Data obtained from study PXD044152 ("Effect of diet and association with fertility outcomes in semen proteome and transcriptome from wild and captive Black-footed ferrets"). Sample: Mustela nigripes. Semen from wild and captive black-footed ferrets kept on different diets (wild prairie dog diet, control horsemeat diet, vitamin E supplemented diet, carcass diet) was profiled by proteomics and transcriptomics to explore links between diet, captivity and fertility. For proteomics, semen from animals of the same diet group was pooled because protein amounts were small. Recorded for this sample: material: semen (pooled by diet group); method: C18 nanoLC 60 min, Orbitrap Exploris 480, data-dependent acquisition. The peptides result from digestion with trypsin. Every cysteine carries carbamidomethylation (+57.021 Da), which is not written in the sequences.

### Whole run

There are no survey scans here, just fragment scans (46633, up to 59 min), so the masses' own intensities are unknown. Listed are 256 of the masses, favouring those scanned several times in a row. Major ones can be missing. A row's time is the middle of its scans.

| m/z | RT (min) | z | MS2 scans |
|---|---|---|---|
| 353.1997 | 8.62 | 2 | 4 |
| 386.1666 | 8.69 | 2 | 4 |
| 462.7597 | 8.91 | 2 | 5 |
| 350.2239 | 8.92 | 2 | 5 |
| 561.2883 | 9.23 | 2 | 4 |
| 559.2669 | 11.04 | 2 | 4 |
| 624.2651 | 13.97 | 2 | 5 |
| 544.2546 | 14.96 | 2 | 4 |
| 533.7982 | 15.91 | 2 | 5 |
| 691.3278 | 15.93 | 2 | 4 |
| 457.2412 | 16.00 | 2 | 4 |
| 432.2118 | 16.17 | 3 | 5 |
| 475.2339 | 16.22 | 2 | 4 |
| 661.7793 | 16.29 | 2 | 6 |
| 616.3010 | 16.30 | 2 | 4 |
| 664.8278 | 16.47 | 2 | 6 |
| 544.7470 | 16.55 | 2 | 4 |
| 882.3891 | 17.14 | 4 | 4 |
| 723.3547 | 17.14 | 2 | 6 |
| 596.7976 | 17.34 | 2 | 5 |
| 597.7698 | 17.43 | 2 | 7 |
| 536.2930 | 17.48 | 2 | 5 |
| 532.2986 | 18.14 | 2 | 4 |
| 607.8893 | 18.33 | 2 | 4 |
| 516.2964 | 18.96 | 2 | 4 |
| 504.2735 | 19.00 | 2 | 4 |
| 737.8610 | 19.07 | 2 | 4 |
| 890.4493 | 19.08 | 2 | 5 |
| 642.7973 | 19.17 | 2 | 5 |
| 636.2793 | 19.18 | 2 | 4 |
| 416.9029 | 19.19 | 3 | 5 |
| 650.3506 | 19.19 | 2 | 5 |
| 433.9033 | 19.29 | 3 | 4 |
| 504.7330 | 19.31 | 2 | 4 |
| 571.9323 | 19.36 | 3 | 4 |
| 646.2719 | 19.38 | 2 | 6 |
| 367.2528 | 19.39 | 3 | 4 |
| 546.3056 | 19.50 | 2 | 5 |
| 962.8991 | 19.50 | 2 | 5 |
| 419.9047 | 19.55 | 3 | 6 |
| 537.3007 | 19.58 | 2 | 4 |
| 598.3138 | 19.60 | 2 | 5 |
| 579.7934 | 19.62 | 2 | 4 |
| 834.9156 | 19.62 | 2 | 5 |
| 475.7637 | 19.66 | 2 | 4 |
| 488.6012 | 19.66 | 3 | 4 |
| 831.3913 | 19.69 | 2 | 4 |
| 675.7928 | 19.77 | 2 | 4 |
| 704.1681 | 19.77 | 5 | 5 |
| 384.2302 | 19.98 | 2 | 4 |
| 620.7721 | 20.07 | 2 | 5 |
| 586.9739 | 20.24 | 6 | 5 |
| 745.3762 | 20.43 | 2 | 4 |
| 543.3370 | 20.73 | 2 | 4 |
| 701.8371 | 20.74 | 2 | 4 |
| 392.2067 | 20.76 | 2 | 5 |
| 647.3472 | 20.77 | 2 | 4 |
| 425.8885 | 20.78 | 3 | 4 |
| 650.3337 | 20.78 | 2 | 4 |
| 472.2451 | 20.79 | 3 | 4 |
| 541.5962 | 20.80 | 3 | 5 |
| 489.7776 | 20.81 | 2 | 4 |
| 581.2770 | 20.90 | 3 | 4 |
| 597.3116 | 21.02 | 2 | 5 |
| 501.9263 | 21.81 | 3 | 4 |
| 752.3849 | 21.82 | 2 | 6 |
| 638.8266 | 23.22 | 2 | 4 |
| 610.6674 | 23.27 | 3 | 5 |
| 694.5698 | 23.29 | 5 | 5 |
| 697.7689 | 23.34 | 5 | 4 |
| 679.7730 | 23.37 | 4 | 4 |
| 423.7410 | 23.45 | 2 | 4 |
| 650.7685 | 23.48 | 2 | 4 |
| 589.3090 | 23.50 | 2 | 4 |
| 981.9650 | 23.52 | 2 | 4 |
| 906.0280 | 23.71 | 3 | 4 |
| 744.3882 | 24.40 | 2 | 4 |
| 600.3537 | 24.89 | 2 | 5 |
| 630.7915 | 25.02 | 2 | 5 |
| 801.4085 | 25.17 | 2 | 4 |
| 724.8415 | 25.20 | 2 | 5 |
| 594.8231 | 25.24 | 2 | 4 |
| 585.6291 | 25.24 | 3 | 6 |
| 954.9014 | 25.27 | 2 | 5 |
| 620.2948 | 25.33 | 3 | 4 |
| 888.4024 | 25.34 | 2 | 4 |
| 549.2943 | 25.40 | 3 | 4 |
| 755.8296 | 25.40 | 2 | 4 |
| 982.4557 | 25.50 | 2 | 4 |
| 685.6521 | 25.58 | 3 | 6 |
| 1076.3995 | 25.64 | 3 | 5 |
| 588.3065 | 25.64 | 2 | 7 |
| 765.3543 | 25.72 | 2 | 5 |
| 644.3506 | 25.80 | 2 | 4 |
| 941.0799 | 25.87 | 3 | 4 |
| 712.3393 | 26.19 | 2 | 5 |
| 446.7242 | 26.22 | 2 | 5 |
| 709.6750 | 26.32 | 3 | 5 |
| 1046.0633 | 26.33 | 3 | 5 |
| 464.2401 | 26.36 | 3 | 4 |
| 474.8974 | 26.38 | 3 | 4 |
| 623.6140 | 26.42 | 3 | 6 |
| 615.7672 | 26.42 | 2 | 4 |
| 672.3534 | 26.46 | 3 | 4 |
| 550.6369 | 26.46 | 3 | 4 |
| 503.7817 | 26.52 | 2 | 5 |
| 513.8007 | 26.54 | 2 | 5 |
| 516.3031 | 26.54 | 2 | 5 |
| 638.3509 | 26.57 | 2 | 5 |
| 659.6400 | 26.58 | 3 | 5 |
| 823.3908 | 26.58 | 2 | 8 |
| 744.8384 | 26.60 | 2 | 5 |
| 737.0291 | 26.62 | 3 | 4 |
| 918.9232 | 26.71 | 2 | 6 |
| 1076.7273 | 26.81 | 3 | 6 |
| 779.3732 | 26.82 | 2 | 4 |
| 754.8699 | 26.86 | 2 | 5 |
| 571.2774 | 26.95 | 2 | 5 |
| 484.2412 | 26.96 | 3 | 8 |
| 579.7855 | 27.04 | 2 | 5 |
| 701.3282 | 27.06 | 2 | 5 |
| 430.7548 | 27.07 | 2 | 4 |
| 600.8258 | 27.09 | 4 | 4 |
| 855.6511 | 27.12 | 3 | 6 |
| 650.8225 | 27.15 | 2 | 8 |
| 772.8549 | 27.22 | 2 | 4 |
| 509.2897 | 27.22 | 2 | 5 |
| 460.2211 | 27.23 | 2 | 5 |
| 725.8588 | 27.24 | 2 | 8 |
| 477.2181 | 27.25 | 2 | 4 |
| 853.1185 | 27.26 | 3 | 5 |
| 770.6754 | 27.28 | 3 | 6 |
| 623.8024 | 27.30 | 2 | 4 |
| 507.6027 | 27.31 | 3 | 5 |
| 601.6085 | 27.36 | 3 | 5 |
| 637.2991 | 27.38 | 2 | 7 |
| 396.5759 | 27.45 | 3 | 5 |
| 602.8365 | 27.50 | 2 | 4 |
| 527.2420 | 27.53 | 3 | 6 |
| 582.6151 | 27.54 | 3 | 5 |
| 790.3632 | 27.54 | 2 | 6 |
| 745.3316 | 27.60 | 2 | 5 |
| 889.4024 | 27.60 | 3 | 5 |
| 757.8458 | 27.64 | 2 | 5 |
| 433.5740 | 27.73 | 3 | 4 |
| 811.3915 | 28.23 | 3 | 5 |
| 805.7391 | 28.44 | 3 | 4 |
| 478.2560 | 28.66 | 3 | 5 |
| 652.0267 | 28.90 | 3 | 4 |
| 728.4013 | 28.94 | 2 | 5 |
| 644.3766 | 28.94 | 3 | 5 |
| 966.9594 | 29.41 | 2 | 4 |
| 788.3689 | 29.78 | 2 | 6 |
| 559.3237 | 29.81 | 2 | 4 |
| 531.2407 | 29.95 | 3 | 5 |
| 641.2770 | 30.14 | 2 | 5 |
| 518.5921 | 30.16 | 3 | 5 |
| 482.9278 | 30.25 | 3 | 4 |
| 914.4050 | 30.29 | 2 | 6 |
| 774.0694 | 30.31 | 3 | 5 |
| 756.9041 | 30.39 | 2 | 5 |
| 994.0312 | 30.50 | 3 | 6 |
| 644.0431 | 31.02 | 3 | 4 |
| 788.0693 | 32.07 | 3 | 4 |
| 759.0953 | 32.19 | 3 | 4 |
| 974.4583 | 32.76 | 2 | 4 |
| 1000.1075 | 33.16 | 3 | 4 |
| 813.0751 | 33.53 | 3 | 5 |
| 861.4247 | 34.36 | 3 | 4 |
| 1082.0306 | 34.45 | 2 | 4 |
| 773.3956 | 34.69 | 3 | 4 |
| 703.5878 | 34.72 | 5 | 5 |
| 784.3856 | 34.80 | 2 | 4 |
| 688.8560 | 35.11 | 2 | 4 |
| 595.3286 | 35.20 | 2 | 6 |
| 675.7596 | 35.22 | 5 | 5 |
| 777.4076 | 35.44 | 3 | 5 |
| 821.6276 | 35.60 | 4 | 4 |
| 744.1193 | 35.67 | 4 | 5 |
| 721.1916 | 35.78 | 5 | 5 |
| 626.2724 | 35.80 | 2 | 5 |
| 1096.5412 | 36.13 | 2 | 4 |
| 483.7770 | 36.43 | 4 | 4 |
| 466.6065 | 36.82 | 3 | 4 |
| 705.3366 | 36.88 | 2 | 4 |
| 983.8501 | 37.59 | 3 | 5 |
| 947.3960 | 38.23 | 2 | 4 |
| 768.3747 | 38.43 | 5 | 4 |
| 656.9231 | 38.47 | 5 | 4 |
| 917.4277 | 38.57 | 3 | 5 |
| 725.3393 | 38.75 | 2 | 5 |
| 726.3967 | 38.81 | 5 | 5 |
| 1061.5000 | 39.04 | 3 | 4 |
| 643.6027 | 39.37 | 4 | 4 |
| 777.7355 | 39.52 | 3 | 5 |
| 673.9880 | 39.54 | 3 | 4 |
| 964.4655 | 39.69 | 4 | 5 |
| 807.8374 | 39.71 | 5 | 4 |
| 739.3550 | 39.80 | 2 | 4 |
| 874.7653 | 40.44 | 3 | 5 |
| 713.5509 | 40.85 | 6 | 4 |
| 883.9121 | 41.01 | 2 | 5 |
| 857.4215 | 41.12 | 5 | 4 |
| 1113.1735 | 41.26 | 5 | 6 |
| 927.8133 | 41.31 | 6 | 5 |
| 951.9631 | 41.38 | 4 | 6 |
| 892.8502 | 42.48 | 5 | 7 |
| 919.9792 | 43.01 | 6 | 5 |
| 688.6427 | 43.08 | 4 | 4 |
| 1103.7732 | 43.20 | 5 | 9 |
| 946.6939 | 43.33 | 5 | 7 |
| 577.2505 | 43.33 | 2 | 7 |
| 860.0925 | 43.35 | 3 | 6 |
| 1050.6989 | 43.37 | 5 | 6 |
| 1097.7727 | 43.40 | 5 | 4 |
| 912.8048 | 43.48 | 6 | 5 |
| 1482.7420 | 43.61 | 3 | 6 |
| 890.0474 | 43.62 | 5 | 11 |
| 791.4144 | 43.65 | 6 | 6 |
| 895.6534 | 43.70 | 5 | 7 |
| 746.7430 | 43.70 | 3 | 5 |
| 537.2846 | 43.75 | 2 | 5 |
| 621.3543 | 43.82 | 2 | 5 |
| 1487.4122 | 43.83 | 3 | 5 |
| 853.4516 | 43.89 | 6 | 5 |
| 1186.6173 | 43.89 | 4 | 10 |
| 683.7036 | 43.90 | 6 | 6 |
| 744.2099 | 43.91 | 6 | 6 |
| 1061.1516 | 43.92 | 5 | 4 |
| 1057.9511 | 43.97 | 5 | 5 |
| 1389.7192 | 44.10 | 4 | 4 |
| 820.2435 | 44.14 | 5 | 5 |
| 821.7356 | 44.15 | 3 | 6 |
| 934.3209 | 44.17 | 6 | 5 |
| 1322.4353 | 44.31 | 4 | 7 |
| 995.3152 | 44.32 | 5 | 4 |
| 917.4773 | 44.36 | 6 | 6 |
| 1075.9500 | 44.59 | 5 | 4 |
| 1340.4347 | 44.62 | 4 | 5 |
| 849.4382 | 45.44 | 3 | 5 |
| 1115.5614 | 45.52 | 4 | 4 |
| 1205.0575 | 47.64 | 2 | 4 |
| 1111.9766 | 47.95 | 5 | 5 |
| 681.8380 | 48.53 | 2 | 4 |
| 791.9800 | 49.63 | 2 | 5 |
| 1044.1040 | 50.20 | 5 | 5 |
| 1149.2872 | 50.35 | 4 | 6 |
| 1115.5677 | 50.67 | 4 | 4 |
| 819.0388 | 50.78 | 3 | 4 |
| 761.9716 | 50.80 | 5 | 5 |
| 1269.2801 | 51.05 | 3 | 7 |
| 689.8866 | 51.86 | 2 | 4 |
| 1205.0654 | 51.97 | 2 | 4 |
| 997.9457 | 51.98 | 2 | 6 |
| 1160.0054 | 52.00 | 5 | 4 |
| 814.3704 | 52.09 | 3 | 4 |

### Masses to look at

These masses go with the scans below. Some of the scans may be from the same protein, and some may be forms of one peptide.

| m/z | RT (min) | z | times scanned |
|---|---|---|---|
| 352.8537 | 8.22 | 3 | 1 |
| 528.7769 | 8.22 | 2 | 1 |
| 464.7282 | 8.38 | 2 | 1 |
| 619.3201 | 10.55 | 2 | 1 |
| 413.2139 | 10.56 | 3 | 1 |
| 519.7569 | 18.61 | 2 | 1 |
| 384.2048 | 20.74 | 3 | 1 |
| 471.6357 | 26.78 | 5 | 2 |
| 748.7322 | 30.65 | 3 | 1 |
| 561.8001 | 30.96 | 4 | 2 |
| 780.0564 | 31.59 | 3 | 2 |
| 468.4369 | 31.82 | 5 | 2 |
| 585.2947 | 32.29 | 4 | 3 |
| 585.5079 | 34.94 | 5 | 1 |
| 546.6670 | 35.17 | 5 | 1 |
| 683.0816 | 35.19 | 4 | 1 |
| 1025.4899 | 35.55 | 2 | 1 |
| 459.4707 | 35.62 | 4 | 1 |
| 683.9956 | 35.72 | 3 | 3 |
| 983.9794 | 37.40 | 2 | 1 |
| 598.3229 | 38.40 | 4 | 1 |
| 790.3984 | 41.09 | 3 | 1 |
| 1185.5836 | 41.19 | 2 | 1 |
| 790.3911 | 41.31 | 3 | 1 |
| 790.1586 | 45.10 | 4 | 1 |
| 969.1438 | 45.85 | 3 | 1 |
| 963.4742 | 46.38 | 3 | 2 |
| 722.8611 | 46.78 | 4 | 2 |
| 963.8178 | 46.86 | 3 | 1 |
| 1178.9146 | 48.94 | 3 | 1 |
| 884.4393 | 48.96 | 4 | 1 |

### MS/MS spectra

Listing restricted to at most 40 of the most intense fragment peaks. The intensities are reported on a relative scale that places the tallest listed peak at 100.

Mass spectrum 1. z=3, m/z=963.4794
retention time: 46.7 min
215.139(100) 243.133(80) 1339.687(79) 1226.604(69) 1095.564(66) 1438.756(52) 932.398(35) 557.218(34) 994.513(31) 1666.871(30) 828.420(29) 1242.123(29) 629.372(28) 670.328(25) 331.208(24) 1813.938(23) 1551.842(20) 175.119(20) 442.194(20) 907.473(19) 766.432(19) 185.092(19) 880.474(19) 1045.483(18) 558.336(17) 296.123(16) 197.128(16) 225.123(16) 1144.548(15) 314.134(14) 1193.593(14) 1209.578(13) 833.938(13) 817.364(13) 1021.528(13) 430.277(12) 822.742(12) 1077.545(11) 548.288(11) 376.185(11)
Peak assignments: y1 at 175.119, internal PS at 185.092, a2 at 215.139, b2-H2O at 225.123, b2 at 243.133, internal PSE-H2O at 296.123, internal PSE at 314.134, y3 at 331.208, internal DLF at 376.185, y4 at 430.277, internal PSEQ at 442.194, y10++ at 548.288, internal PSEQD at 557.218, y5 at 558.336, y6 at 629.372, y7 at 766.432, y22+++ at 828.420, y15++ at 833.938, y8 at 880.474, y16++ at 907.473, y9 at 994.513, y18++ at 1021.528, y10-H2O at 1077.545, y10 at 1095.564, y21++ at 1193.593, y11-NH3 at 1209.578, y11 at 1226.604, y22++ at 1242.123, y12 at 1339.687, y13 at 1438.756, y14 at 1551.842, y15 at 1666.871, y16 at 1813.938
Best match: ELYPSEQDLFDIVLMTNNHAQVGVR, confident

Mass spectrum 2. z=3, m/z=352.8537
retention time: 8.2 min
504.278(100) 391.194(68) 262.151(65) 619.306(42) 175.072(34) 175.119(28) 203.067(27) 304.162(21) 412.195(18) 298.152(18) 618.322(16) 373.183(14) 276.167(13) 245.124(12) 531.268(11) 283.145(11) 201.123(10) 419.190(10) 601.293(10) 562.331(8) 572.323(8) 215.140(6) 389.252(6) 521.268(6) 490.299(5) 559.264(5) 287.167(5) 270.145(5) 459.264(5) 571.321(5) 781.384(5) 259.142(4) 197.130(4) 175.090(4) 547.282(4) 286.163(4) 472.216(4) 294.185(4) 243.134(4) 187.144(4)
Peak assignments: y1 at 175.119, b2-NH3 at 259.142, b2 at 276.167, y2 at 304.162, y6++ at 391.194, y3 at 419.190, y4 at 547.282, y5-NH3 at 601.293, y5 at 618.322, y6 at 781.384
Best match: KFYAKDER, confident

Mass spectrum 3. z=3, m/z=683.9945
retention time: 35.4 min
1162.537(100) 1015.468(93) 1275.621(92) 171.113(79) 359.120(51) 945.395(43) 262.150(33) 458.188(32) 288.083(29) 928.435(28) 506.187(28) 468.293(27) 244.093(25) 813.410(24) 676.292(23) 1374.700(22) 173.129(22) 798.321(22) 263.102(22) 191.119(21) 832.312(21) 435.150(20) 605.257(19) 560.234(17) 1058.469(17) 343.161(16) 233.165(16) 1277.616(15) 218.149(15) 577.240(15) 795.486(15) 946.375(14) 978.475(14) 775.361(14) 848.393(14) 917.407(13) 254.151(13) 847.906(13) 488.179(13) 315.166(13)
Peak assignments: b2 at 171.113, y2 at 218.149, internal GDA at 244.093, internal FD at 263.102, internal DGD at 288.083, internal GDAV at 343.161, internal DGDA at 359.120, internal FDGD at 435.150, y4 at 468.293, b6 at 605.257, b7 at 676.292, b8 at 775.361, y7 at 813.410, y8 at 928.435, y9 at 1015.468, y10 at 1162.537, y11 at 1275.621, y12 at 1374.700
Best match: VAFDGDAVLFSDESEHIAK, confident

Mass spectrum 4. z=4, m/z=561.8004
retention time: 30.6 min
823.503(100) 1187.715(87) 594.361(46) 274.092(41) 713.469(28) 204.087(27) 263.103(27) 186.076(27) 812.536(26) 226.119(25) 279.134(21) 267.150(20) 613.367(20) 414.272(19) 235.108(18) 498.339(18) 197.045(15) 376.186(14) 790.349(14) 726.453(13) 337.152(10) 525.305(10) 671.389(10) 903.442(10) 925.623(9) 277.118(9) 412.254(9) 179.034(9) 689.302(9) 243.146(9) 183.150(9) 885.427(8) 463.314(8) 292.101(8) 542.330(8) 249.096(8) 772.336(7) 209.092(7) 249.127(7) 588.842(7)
Peak assignments: a2 at 267.150, y8++ at 412.254, y4 at 414.272, y5-NH3 at 525.305, y5 at 542.330, y11-H2O++ at 588.842, y6 at 613.367, y12++ at 671.389, b5 at 689.302, y7 at 726.453, b6-H2O at 772.336, b6 at 790.349, y8 at 823.503, b7-H2O at 885.427, b7 at 903.442
Best match: FFQHETLFENKPLAQGPLK, probable

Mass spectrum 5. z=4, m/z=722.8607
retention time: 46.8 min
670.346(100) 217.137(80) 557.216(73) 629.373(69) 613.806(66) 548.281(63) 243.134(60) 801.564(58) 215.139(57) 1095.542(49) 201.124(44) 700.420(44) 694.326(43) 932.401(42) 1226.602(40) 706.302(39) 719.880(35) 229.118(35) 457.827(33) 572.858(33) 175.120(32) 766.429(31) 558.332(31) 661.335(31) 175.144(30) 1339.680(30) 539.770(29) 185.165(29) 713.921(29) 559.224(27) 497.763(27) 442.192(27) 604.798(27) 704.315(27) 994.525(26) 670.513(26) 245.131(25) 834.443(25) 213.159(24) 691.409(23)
The same neutral mass as scan 1, in a different charge state and at about the same time. The peaks in common include scan 1's y1, y5, y6, y7, y9, y10++, y11 and y12.
Peak assignments: y1 at 175.120, internal IV-CO at 185.165, internal DL-CO at 201.124, internal IV at 213.159, a2 at 215.139, internal LM-CO at 217.137, internal DL at 229.118, b2 at 243.134, internal LM at 245.131, internal PSEQ at 442.192, y9++ at 497.763, y10-NH3++ at 539.770, y10++ at 548.281, internal PSEQD at 557.216, y5 at 558.332, y11-H2O++ at 604.798, y11++ at 613.806, y6 at 629.373, y12-H2O++ at 661.335, y12++ at 670.346, y13++ at 719.880, y7 at 766.429, y9 at 994.525, y11 at 1226.602, y12 at 1339.680
Best match: ELYPSEQDLFDIVLMTNNHAQVGVR, probable

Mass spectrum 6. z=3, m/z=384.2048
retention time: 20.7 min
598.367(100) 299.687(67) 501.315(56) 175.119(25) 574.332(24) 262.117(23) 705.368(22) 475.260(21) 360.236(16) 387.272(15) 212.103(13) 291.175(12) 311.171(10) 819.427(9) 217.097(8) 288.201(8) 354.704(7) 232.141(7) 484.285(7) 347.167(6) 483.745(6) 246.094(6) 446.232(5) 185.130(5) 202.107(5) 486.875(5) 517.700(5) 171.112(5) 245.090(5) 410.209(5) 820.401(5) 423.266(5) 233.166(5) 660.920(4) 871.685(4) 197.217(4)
Peak assignments: b2 at 185.130, y3 at 360.236, y7++ at 410.209, b4 at 446.232, y4 at 475.260, y8++ at 483.745, y5 at 574.332, y6 at 705.368, y7 at 819.427
Best match: ALFNMVDGRK, confident

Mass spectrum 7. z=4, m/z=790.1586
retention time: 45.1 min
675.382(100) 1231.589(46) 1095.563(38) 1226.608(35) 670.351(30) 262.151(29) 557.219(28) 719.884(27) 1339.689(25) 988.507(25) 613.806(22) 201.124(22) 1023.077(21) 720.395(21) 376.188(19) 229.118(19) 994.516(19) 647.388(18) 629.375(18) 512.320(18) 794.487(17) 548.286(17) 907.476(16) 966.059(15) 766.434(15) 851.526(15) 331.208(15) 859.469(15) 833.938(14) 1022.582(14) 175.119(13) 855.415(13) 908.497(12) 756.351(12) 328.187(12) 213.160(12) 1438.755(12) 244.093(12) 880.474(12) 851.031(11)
Relative to scan 1, the neutral mass is about 269.19 Da heavier. Recurring here: that scan's y9, y10, y10++, y11, y12, y13, y15++ and y16++. Shifted by that mass: that scan's b2 to 512.320 (b4 here).
Peak assignments: y1 at 175.119, internal DL-CO at 201.124, internal IV at 213.160, internal DL at 229.118, internal QD at 244.093, internal DIV at 328.187, y3 at 331.208, internal DLF at 376.188, b4 at 512.320, y10++ at 548.286, internal PSEQD at 557.219, y11++ at 613.806, y6 at 629.375, a5 at 647.388, y12++ at 670.351, b5 at 675.382, y13++ at 719.884, y7 at 766.434, y15++ at 833.938, b7 at 859.469, y8 at 880.474, y16++ at 907.476, b8 at 988.507, y9 at 994.516, y10 at 1095.563, y11 at 1226.608, b10 at 1231.589, y12 at 1339.689, y13 at 1438.755
Best match: LRELYPSEQDLFDIVLMTNNHAQVGVR, confident

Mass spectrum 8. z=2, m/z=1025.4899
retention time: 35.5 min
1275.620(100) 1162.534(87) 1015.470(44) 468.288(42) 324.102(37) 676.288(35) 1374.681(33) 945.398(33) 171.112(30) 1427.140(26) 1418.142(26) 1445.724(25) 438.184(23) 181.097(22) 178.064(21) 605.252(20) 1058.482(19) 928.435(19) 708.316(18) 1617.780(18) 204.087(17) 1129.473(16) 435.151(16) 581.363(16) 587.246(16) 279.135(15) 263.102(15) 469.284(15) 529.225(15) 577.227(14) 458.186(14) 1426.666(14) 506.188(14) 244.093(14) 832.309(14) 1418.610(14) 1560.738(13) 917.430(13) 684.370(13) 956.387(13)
Same neutral mass as scan 3, at another charge and at about the same time. Recurring here: that scan's b6, b7, y4, y8, y9, y10, y11 and y12.
Peak assignments: b2 at 171.112, internal GDA at 244.093, internal FD at 263.102, internal FDGD at 435.151, y4 at 468.288, b6-H2O at 587.246, b6 at 605.252, b7 at 676.288, y6 at 684.370, y8 at 928.435, y9 at 1015.470, y10 at 1162.534, y11 at 1275.620, y12 at 1374.681, y13 at 1445.724, y14 at 1560.738, y15 at 1617.780
Best match: VAFDGDAVLFSDESEHIAK, confident

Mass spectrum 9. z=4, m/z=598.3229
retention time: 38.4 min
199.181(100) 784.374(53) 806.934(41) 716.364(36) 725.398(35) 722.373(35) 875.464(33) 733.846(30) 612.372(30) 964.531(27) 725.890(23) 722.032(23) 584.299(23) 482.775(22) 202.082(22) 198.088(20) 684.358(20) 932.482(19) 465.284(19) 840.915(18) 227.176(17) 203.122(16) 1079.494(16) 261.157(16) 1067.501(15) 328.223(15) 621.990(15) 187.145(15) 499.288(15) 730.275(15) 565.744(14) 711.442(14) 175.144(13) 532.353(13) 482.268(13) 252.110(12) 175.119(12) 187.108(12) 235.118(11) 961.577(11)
Peak assignments: y2-NH3 at 187.108, a2 at 199.181, b2 at 227.176, y3 at 261.157, y16+++ at 621.990, y19+++ at 722.032, y19+++ isotope at 722.373, y13++ at 725.398, y14++ at 806.934, y15++ at 875.464, y16++ at 932.482
Best match: LINSVNHYGLLIDRFCLTGGK, probable
Looks chimeric with: KGDVVIVLTGWRPGSGFTNTMR (4+, m/z 598.57): y1 at 175.119, b5 at 499.288, b6 at 612.372, b7 at 711.442, y10 at 1067.501

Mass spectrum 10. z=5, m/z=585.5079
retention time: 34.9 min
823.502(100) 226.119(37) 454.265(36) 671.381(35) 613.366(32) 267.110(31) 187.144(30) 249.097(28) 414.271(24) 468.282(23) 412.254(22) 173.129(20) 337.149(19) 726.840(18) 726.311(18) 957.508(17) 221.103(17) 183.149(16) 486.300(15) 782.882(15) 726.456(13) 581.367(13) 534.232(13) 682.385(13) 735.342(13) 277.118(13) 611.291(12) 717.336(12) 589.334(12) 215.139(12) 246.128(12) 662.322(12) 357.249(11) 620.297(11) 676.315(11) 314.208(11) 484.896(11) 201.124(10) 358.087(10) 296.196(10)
Relative to scan 4, the neutral mass is about 679.33 Da heavier. Recurring here: that scan's y4, y6, y7, y8, y8++ and y12++.
Peak assignments: internal TL-CO at 187.144, internal TL at 215.139, b2-H2O at 249.097, b2 at 267.110, internal FE at 277.118, y3 at 357.249, y8++ at 412.254, y4 at 414.271, b5-H2O at 534.232, y11-NH3++ at 589.334, b10-H2O++ at 611.291, y6 at 613.366, b10++ at 620.297, b6-H2O at 662.322, y12++ at 671.381, y7 at 726.456, b12++ at 735.342, b13-H2O++ at 782.882, y8 at 823.502
Best match: EHGLDKFFQHETLFENKPLAQGPLK, probable

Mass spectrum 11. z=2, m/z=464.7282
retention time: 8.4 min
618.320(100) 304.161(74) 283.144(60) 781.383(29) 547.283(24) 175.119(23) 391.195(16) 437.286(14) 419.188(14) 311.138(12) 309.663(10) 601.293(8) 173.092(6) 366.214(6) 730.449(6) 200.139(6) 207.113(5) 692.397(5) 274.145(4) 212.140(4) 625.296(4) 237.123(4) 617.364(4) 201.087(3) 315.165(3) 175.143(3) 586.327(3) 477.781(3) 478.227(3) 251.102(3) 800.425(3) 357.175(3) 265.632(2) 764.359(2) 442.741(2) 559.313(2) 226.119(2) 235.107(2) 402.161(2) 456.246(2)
Against scan 2, this peptide measures about 128.10 Da lighter. Shared peaks include scan 2's y1, y2, y3, y4, y5, y6 and y6++.
Peak assignments: y1 at 175.119, internal AK at 200.139, internal YA-CO at 207.113, internal YA at 235.107, y4-NH3++ at 265.632, y4++ at 274.145, a2 at 283.144, y2 at 304.161, y5++ at 309.663, b2 at 311.138, internal AKD at 315.165, y6++ at 391.195, y3-NH3 at 402.161, y3 at 419.188, internal YAKD at 478.227, y4 at 547.283, y5-NH3 at 601.293, y5 at 618.320, b5 at 625.296, y6-NH3 at 764.359, y6 at 781.383
Best match: FYAKDER, confident

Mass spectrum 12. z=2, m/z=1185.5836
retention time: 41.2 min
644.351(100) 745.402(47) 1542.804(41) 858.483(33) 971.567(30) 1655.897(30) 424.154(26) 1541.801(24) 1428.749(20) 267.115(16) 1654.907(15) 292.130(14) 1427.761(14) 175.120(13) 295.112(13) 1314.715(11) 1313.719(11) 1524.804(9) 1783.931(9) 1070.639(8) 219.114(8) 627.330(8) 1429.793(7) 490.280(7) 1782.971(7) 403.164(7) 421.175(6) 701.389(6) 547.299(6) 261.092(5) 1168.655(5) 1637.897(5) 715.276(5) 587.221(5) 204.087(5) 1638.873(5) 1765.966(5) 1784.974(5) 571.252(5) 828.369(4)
Peak assignments: y1 at 175.120, internal AF at 219.114, internal ME at 261.092, a2 at 267.115, internal YQ at 292.130, b2 at 295.112, internal EYQ-H2O at 403.164, internal EYQ at 421.175, b3 at 424.154, y4 at 490.280, y5 at 547.299, b4 at 587.221, y6-NH3 at 627.330, y6 at 644.351, b5 at 715.276, y7 at 745.402, b6 at 828.369, y8 at 858.483, y9 at 971.567, y10 at 1070.639, y12 at 1313.719, y12 isotope at 1314.715, y13 at 1427.761, y14-NH3 at 1524.804, y14 at 1541.801, y14 isotope at 1542.804, y15-NH3 at 1637.897, y15 at 1654.907, y15 isotope at 1655.897, y16 at 1782.971
Best match: YMEYQLNNENVILTPGPAFR isolated at M+1, probable

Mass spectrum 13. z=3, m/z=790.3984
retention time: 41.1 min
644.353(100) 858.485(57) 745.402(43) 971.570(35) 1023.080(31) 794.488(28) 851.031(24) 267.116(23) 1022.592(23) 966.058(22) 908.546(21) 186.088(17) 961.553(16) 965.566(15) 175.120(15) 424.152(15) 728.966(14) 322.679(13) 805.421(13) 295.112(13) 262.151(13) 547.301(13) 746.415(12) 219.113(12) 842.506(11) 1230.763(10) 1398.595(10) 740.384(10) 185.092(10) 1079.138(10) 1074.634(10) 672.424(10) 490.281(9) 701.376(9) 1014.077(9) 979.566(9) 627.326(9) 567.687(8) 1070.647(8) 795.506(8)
Peak assignments: y1 at 175.120, internal AF at 219.113, a2 at 267.116, b2 at 295.112, y6++ at 322.679, b3 at 424.152, y4 at 490.281, y5 at 547.301, y6-NH3 at 627.326, y6 at 644.353, y7 at 745.402, y8 at 858.485, y9 at 971.570, y10 at 1070.647, b11 at 1398.595
Best match: YMEYQLNNENVILTPGPAFR, probable

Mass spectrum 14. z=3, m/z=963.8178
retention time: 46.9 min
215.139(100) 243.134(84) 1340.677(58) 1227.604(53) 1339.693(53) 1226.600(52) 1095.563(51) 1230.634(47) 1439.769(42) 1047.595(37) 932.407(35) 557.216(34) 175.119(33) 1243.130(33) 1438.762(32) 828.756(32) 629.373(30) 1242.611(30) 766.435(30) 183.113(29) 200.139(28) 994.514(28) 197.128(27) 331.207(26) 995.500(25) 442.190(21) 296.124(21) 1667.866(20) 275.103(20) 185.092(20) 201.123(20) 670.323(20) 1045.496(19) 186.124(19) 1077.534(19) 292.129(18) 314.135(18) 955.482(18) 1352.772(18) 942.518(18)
Peak assignments: y1 at 175.119, internal PS at 185.092, a2 at 215.139, b2 at 243.134, internal PSE-H2O at 296.124, internal PSE at 314.135, y3 at 331.207, internal PSEQ at 442.190, internal PSEQD at 557.216, y6 at 629.373, y7 at 766.435, y9 at 994.514, y10-H2O at 1077.534, y10 at 1095.563, y11 at 1226.600, y11 isotope at 1227.604, y12 at 1339.693, y13 at 1438.762, y13 isotope at 1439.769
Best match: ELYPSEQDLFDIVLMTNNHAQVGVR isolated at M+1, likely; else ELYPSEQ(deam)DLFDIVLMTNNHAQVGVR, unlikely

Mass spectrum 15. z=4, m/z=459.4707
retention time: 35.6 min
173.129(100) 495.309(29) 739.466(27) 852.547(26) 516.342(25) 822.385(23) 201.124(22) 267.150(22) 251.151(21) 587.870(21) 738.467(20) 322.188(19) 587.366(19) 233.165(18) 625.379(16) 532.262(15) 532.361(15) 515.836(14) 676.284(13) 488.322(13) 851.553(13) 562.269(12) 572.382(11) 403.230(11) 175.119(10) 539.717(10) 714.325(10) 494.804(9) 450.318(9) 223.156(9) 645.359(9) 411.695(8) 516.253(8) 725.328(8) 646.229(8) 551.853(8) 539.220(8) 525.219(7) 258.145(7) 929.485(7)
Peak assignments: a2 at 233.165, y2-NH3 at 258.145, y4 at 403.230, y6 at 645.359, y12++ at 714.325, y8 at 929.485
Best match: IFFDDHMFHIEGAQK, probable

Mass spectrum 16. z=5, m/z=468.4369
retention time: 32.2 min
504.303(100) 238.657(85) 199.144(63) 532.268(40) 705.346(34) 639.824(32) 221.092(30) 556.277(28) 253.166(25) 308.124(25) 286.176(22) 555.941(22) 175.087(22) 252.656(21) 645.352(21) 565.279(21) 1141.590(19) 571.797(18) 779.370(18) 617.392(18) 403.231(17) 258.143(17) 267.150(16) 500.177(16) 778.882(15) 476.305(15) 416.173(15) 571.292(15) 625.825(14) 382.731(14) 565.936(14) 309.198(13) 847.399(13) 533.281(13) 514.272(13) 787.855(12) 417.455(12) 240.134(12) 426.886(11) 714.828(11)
Peak assignments: b4++ at 252.656, b2-NH3 at 253.166, y2-NH3 at 258.143, b5++ at 309.198, b6++ at 382.731, y4 at 403.231, internal HMF at 416.173, b10+++ at 426.886, b4 at 504.303, y5-H2O at 514.272, y5 at 532.268, b13+++ at 565.279, b9++ at 571.292, b9++ isotope at 571.797, b5 at 617.392, b10++ at 639.824, y6 at 645.352, b11++ at 705.346, b12++ at 778.882, y13++ at 787.855, b13++ at 847.399, b9 at 1141.590
Best match: IRPHIFFDDHMFHIEGAQK, confident

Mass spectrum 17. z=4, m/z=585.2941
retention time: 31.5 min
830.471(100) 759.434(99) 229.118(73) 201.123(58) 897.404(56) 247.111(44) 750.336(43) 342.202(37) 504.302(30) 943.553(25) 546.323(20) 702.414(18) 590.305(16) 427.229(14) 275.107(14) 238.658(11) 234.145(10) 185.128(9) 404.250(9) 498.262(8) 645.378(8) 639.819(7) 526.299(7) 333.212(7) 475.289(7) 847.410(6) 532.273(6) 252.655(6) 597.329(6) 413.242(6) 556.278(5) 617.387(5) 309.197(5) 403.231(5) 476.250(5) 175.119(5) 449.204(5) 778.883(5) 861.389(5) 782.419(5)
The same neutral mass as scan 16, in a different charge state. Recurring here: scan 16's b4++, b5, b5++, b10++, b12++, b13++, y4 and y5.
Peak assignments: b3-H2O++ at 175.119, b4++ at 252.655, b5++ at 309.197, y4 at 403.231, b4 at 504.302, y5 at 532.273, b5 at 617.387, b10++ at 639.819, b12++ at 778.883, y7 at 782.419, b13++ at 847.410, y14++ at 861.389
Best match: IRPHIFFDDHMFHIEGAQK, probable

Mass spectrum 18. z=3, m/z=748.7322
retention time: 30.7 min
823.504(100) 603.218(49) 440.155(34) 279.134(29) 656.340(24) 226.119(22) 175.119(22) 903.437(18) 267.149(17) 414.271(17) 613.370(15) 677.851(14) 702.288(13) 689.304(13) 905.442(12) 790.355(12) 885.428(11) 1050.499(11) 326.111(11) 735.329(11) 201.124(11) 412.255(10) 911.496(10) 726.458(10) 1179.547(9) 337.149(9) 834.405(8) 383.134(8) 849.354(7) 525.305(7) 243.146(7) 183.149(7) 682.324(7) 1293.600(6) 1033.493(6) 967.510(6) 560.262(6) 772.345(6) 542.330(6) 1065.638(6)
Same neutral mass as scan 4, in a different charge state and at about the same time. Shared peaks include that scan's b6, b7, y4, y5, y6, y7, y8 and y8++.
Peak assignments: internal NK at 243.146, a2 at 267.149, y8++ at 412.255, y4 at 414.271, y5-NH3 at 525.305, y5 at 542.330, b4 at 560.262, y6 at 613.370, b5 at 689.304, y7 at 726.458, b6-H2O at 772.345, b6 at 790.355, y8 at 823.504, b7-H2O at 885.428, b7 at 903.437, y16++ at 911.496, b8 at 1050.499, y10 at 1065.638, b9 at 1179.547, b10 at 1293.600
Best match: FFQHETLFENKPLAQGPLK, confident

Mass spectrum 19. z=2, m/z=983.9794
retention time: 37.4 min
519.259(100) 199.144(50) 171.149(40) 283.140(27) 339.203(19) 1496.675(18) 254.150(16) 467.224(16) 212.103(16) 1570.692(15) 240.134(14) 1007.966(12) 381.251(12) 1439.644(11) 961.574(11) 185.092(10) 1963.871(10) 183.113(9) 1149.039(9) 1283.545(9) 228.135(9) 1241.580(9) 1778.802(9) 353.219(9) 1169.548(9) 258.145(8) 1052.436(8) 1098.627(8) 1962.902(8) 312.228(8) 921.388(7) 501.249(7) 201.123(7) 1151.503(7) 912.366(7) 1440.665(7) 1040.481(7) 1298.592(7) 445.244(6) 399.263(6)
Peak assignments: no ion series assigned
Best match: no peptide assigned

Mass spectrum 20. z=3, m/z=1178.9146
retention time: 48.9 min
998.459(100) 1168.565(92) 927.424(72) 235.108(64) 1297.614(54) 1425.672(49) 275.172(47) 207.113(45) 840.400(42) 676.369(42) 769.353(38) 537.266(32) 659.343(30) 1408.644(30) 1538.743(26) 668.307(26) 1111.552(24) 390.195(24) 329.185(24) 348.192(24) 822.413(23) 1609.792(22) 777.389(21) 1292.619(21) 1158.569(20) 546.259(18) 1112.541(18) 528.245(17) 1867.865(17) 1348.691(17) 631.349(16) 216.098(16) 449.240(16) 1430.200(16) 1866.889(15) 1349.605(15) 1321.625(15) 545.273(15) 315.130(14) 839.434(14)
Peak assignments: a2 at 207.113, internal TN at 216.098, b2 at 235.108, y3 at 275.172, internal QEG at 315.130, internal LTN at 329.185, b3 at 348.192, y4 at 390.195, b4 at 449.240, y5 at 537.266, b5-H2O at 545.273, b5-NH3 at 546.259, b6-NH3 at 659.343, y6 at 668.307, b6 at 676.369, y7 at 769.353, b7-NH3 at 822.413, b7 at 839.434, y8 at 840.400, y9 at 927.424, y10 at 998.459, y11 at 1111.552, y12 at 1168.565, y13 at 1297.614, y14-NH3 at 1408.644, y14 at 1425.672, y27++ at 1430.200, y15 at 1538.743, y16 at 1609.792, y18 at 1866.889
Best match: AYLTNLYLSADSEKVQEAIQEGIASATMFDGAK, confident

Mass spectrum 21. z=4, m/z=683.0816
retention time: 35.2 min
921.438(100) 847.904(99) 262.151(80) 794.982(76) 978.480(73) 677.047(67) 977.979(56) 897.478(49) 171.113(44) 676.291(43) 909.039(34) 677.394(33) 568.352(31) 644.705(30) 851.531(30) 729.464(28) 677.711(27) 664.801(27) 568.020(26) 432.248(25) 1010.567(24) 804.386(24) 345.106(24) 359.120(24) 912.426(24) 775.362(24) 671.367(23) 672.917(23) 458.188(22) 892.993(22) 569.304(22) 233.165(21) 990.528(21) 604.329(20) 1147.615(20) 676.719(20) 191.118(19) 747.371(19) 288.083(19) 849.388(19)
Relative to scan 8, this peptide measures about 679.33 Da heavier. Shared peaks include scan 8's b2 and b7. Moved by the same mass: scan 8's y4 to 1147.615 (y10 here).
Peak assignments: b2 at 171.113, internal DGD at 288.083, internal DGDA at 359.120, y4 at 432.248, y5 at 569.304, b7 at 676.291, y20+++ at 747.371, b8 at 775.362, y14++ at 804.386, y15++ at 847.904, y8 at 897.478, y16-H2O++ at 912.426, y16++ at 921.438, y17++ at 977.979, y17++ isotope at 978.480, y9 at 1010.567, y10 at 1147.615
Best match: VAFDGDAVLFSDESEHIAKEHGLDK, confident

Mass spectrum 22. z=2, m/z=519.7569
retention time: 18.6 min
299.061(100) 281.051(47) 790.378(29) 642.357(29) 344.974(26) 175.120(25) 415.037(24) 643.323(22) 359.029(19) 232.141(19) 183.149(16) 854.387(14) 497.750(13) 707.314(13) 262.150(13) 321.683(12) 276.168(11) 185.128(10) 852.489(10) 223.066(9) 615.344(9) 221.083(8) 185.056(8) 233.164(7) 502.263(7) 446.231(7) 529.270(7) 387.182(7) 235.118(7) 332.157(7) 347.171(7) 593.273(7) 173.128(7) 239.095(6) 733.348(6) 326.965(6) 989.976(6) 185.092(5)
Peak assignments: y1 at 175.120, b2 at 185.128, y2 at 232.141, y3 at 347.171, b4 at 446.231, y5-CH4SO at 529.270, b5 at 593.273, y6 at 707.314, y7 at 854.387
Best match: ALFNM(ox)VDGR, confident

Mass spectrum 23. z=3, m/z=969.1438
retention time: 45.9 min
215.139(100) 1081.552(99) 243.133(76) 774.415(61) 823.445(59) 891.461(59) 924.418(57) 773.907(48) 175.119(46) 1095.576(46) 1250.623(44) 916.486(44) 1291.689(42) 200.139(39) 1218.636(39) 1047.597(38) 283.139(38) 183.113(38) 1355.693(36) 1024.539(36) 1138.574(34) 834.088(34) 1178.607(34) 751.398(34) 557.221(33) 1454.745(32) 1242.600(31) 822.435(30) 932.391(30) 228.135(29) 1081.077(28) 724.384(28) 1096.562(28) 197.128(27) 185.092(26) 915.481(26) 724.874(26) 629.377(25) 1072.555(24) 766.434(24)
Peak assignments: y1 at 175.119, a2 at 215.139, b2 at 243.133, internal PSEQD at 557.221, y6 at 629.377, y7 at 766.434, y16++ at 915.481, y10 at 1095.576, y11-CH4SO at 1178.607, y11 at 1242.600, y12-CH4SO at 1291.689, y12 at 1355.693, y13 at 1454.745
Best match: ELYPSEQDLFDIVLM(ox)TNNHAQVGVR isolated at M+1, likely; else ELYPSEQ(deam)DLFDIVLM(ox)TNNHAQVGVR, unlikely

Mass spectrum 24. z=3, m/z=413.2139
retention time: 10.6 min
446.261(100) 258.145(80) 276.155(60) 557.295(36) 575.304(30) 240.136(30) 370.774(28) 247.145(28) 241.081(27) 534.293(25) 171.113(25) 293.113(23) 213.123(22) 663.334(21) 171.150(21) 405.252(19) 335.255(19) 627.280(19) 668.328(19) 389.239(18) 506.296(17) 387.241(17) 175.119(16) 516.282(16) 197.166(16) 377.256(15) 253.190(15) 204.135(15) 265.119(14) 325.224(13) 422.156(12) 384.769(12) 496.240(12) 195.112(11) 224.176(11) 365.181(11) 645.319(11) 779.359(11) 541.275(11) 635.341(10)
Peak assignments: internal GL at 171.113, b2-H2O at 224.176, y2-H2O at 258.145, internal YE-CO at 265.119, y2 at 276.155, internal YE at 293.113, a3 at 377.256, b3-H2O at 387.241, y3 at 389.239, b3 at 405.252, internal YEE at 422.156, y4 at 446.261, a4 at 506.296, b4-H2O at 516.282, b4 at 534.293, y5-H2O at 557.295, y5 at 575.304, a5 at 635.341, b5-H2O at 645.319, b5 at 663.334
Best match: KIYEEEGLEK, confident

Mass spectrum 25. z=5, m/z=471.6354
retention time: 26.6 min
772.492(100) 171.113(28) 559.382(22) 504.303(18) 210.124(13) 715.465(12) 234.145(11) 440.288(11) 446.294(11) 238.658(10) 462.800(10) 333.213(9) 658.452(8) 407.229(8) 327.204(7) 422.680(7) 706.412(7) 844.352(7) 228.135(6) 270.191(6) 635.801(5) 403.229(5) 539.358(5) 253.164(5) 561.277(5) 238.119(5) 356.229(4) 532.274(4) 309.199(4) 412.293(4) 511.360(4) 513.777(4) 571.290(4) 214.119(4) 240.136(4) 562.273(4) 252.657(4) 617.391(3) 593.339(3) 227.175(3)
Compared with scan 16, this peptide measures about 15.99 Da heavier. Recurring here: that scan's b4, b4++, b5, b5++, b9++, y4 and y5.
Peak assignments: b4++ at 252.657, b2-NH3 at 253.164, b2 at 270.191, b5++ at 309.199, y4 at 403.229, b4 at 504.303, b8++ at 513.777, y5 at 532.274, b9++ at 571.290, b5 at 617.391
Best match: IRPHIFFDDHM(ox)FHIEGAQK, probable

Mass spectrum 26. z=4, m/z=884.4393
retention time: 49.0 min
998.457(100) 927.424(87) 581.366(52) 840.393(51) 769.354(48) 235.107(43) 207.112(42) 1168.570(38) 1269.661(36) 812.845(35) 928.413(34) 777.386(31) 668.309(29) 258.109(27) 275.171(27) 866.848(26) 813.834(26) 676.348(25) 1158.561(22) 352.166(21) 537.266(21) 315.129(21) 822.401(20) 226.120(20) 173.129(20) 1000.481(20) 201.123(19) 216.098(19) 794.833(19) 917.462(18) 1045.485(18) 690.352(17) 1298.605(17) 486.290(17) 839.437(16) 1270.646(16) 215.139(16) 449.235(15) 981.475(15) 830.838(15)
Same neutral mass as scan 20, at another charge and at about the same time. Recurring here: scan 20's y3, y5, y6, y7, y8, y9, y10 and y12.
Peak assignments: y2-NH3 at 201.123, a2 at 207.112, internal LT at 215.139, internal TN at 216.098, b2 at 235.107, internal QE at 258.109, y3 at 275.171, internal QEG at 315.129, b4 at 449.235, y5 at 537.266, y6 at 668.309, y7 at 769.354, b7-NH3 at 822.401, b7 at 839.437, y8 at 840.393, y9 at 927.424, y10 at 998.457, y12 at 1168.570
Best match: AYLTNLYLSADSEKVQEAIQEGIASATMFDGAK, probable

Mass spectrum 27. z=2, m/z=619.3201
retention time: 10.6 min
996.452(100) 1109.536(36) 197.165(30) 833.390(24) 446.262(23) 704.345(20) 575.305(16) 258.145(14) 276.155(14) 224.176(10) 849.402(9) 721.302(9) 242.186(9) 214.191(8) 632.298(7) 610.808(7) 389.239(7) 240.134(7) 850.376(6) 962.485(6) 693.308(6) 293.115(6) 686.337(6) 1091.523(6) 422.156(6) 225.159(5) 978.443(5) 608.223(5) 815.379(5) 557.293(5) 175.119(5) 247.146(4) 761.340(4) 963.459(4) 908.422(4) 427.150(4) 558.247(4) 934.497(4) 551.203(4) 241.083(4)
The same neutral mass as scan 24, at another charge and at about the same time. Recurring here: scan 24's y2, y3, y4 and y5.
Peak assignments: a2 at 214.191, b2-H2O at 224.176, b2-NH3 at 225.159, b2 at 242.186, y2-H2O at 258.145, y2 at 276.155, internal YE at 293.115, y3 at 389.239, internal YEE at 422.156, y4 at 446.262, y5-H2O at 557.293, y5 at 575.305, parent-NH3++ at 610.808, y6-H2O at 686.337, y6 at 704.345, y7-H2O at 815.379, y7 at 833.390, b7 at 849.402, b8 at 962.485, y8-H2O at 978.443, y8 at 996.452, b9 at 1091.523, y9 at 1109.536
Best match: KIYEEEGLEK, confident

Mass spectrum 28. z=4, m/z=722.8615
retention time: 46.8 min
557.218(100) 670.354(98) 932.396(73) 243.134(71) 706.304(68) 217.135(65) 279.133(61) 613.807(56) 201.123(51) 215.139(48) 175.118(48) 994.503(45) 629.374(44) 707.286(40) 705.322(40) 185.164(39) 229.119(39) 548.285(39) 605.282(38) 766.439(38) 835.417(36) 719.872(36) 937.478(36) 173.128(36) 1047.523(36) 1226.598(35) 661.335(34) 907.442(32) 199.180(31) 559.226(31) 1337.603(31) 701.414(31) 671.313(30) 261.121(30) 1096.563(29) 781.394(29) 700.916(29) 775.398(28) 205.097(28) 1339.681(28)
The same neutral mass as scan 1, at another charge and at about the same time. Shared peaks include that scan's b2, y1, y6, y7, y9, y10++, y11 and y12.
Peak assignments: y1 at 175.118, a2 at 215.139, b2 at 243.134, y10++ at 548.285, internal PSEQD at 557.218, y11-NH3++ at 605.282, y11++ at 613.807, y6 at 629.374, y12-H2O++ at 661.335, y12++ at 670.354, y13++ at 719.872, y7 at 766.439, y9 at 994.503, y11 at 1226.598, b11 at 1337.603, y12 at 1339.681
Best match: ELYPSEQDLFDIVLMTNNHAQVGVR, probable

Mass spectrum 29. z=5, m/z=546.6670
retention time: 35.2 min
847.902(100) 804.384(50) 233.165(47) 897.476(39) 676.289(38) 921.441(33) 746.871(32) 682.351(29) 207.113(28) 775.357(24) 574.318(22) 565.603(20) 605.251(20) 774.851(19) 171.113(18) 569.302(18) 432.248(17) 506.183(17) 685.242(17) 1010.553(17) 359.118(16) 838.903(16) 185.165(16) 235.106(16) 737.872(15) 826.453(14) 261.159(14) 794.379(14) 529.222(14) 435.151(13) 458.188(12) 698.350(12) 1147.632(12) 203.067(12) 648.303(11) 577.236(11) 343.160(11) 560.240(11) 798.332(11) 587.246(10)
The same neutral mass as scan 21, in a different charge state and at about the same time. Shared peaks include scan 21's y4, y5, y8, y9, y10, y14++, y15++ and y16++.
Peak assignments: b2 at 171.113, internal SD at 203.067, internal FS-CO at 207.113, internal LF-CO at 233.165, internal FS at 235.106, internal LF at 261.159, internal GDAV at 343.160, internal DGDA at 359.118, y4 at 432.248, internal FDGD at 435.151, y15+++ at 565.603, y5 at 569.302, y10++ at 574.318, b6-H2O at 587.246, b6 at 605.251, b7 at 676.289, y12++ at 682.351, y6 at 698.350, y13-H2O++ at 737.872, y13++ at 746.871, b8 at 775.357, y14++ at 804.384, y7 at 826.453, y15-H2O++ at 838.903, y15++ at 847.902, y8 at 897.476, y16++ at 921.441, y9 at 1010.553, y10 at 1147.632
Best match: VAFDGDAVLFSDESEHIAKEHGLDK, confident

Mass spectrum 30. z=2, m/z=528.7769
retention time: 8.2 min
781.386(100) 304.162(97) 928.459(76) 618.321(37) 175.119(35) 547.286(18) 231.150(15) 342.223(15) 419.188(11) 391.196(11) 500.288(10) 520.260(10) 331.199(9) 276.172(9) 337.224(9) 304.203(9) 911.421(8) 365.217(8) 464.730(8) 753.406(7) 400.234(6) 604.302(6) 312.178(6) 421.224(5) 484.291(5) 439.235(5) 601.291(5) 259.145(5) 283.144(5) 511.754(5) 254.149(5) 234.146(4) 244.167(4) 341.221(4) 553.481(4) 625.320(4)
Same neutral mass as scan 2, at another charge and at about the same time. Recurring here: that scan's b2, y1, y2, y3, y4, y5, y6 and y6++.
Peak assignments: y1 at 175.119, b2-NH3 at 259.145, b2 at 276.172, y2 at 304.162, y6++ at 391.196, y3 at 419.188, b3-H2O at 421.224, b3 at 439.235, y7++ at 464.730, parent-NH3++ at 520.260, y4 at 547.286, y5-NH3 at 601.291, y5 at 618.321, y6 at 781.386, y7-NH3 at 911.421, y7 at 928.459
Best match: KFYAKDER, confident

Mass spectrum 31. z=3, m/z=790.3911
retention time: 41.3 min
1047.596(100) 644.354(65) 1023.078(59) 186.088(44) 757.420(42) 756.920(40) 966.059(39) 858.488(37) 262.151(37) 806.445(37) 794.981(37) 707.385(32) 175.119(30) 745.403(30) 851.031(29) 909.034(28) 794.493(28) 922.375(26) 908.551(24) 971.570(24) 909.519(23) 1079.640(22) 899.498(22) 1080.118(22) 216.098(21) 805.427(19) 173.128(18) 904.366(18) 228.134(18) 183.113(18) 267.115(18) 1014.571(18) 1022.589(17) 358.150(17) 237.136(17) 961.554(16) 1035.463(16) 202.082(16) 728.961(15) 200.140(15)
Same precursor as scan 13 and at about the same time. Recurring here: that scan's y1, y6, y7, y8 and y9.
Peak assignments: y1 at 175.119, a2 at 267.115, y6 at 644.354, y7 at 745.403, y8 at 858.488, y9 at 971.570
Best match: YMEYQLNNENVILTPGPAFR, probable

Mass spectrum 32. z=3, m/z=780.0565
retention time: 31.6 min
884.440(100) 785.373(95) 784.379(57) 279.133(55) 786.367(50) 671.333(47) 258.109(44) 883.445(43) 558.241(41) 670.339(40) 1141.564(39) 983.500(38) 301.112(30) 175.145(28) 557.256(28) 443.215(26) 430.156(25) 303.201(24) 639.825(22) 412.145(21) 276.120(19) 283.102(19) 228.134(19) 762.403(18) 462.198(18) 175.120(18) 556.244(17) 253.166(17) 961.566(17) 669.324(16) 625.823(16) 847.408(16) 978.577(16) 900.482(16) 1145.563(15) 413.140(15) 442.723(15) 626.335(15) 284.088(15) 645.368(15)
The same neutral mass as scan 16, at another charge. Recurring here: that scan's b9, b10++ and b13++.
Peak assignments: b3-H2O++ at 175.120, b2-NH3 at 253.166, b10++ at 639.825, y6 at 645.368, b13++ at 847.408, b9 at 1141.564
Best match: IRPHIFFDDHMFHIEGAQK, possible

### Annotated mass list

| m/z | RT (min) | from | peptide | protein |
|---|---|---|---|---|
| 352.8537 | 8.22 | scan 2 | KFYAKDER | NT5C1B |
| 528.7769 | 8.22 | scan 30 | KFYAKDER | NT5C1B |
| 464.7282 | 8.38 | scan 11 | FYAKDER | NT5C1B |
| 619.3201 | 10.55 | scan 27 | KIYEEEGLEK | NT5C1B |
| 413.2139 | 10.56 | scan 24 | KIYEEEGLEK | NT5C1B |
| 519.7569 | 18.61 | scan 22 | ALFNM(ox)VDGR | NT5C1B |
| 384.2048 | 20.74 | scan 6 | ALFNMVDGRK | NT5C1B |
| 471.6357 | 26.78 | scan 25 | IRPHIFFDDHM(ox)FHIEGAQK | NT5C1B |
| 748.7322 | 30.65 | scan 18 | FFQHETLFENKPLAQGPLK | NT5C1B |
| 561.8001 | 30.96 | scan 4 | FFQHETLFENKPLAQGPLK | NT5C1B |
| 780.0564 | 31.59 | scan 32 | IRPHIFFDDHMFHIEGAQK (uncertain) | NT5C1B, if the peptide is right |
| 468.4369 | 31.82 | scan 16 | IRPHIFFDDHMFHIEGAQK | NT5C1B |
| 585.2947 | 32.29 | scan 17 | IRPHIFFDDHMFHIEGAQK | NT5C1B |
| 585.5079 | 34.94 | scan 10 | EHGLDKFFQHETLFENKPLAQGPLK | NT5C1B |
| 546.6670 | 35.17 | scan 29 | VAFDGDAVLFSDESEHIAKEHGLDK | NT5C1B |
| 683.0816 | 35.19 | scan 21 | VAFDGDAVLFSDESEHIAKEHGLDK | NT5C1B |
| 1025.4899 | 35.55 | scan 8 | VAFDGDAVLFSDESEHIAK | NT5C1B |
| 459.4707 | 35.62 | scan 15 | IFFDDHMFHIEGAQK | NT5C1B |
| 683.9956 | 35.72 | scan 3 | VAFDGDAVLFSDESEHIAK | NT5C1B |
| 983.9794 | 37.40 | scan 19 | unknown | - |
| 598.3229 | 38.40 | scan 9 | LINSVNHYGLLIDRFCLTGGK | NT5C1B |
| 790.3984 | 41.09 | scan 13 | YMEYQLNNENVILTPGPAFR | NT5C1B |
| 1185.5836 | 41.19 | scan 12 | YMEYQLNNENVILTPGPAFR isolated at M+1 | NT5C1B |
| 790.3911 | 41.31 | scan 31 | YMEYQLNNENVILTPGPAFR | NT5C1B |
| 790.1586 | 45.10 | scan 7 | LRELYPSEQDLFDIVLMTNNHAQVGVR | NT5C1B |
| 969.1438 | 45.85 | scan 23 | ELYPSEQDLFDIVLM(ox)TNNHAQVGVR isolated at M+1 (uncertain) | NT5C1B |
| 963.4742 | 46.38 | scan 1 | ELYPSEQDLFDIVLMTNNHAQVGVR | NT5C1B |
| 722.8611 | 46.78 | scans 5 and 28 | ELYPSEQDLFDIVLMTNNHAQVGVR | NT5C1B |
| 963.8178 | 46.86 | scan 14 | ELYPSEQDLFDIVLMTNNHAQVGVR isolated at M+1 (uncertain) | NT5C1B |
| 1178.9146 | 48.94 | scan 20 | AYLTNLYLSADSEKVQEAIQEGIASATMFDGAK | NT5C1B |
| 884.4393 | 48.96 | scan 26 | AYLTNLYLSADSEKVQEAIQEGIASATMFDGAK | NT5C1B |

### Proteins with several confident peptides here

- Scans 1, 2, 3, 4, 5, 6, 7, 8, 9, 10, 11, 12, 13, 14, 15, 16, 17, 18, 20, 21, 22, 23, 24, 25, 26, 27, 28, 29, 30 and 31: 16 peptides of Cytosolic 5'-nucleotidase 1B isoform X3 (NT5C1B, A0A8U0MLS9, Mustela putorius). These scans cover residues 258-296, 308-355, 363-395, 406-449, 461-468 and 519-537 of its 555 residues. Scan 32 may belong here too.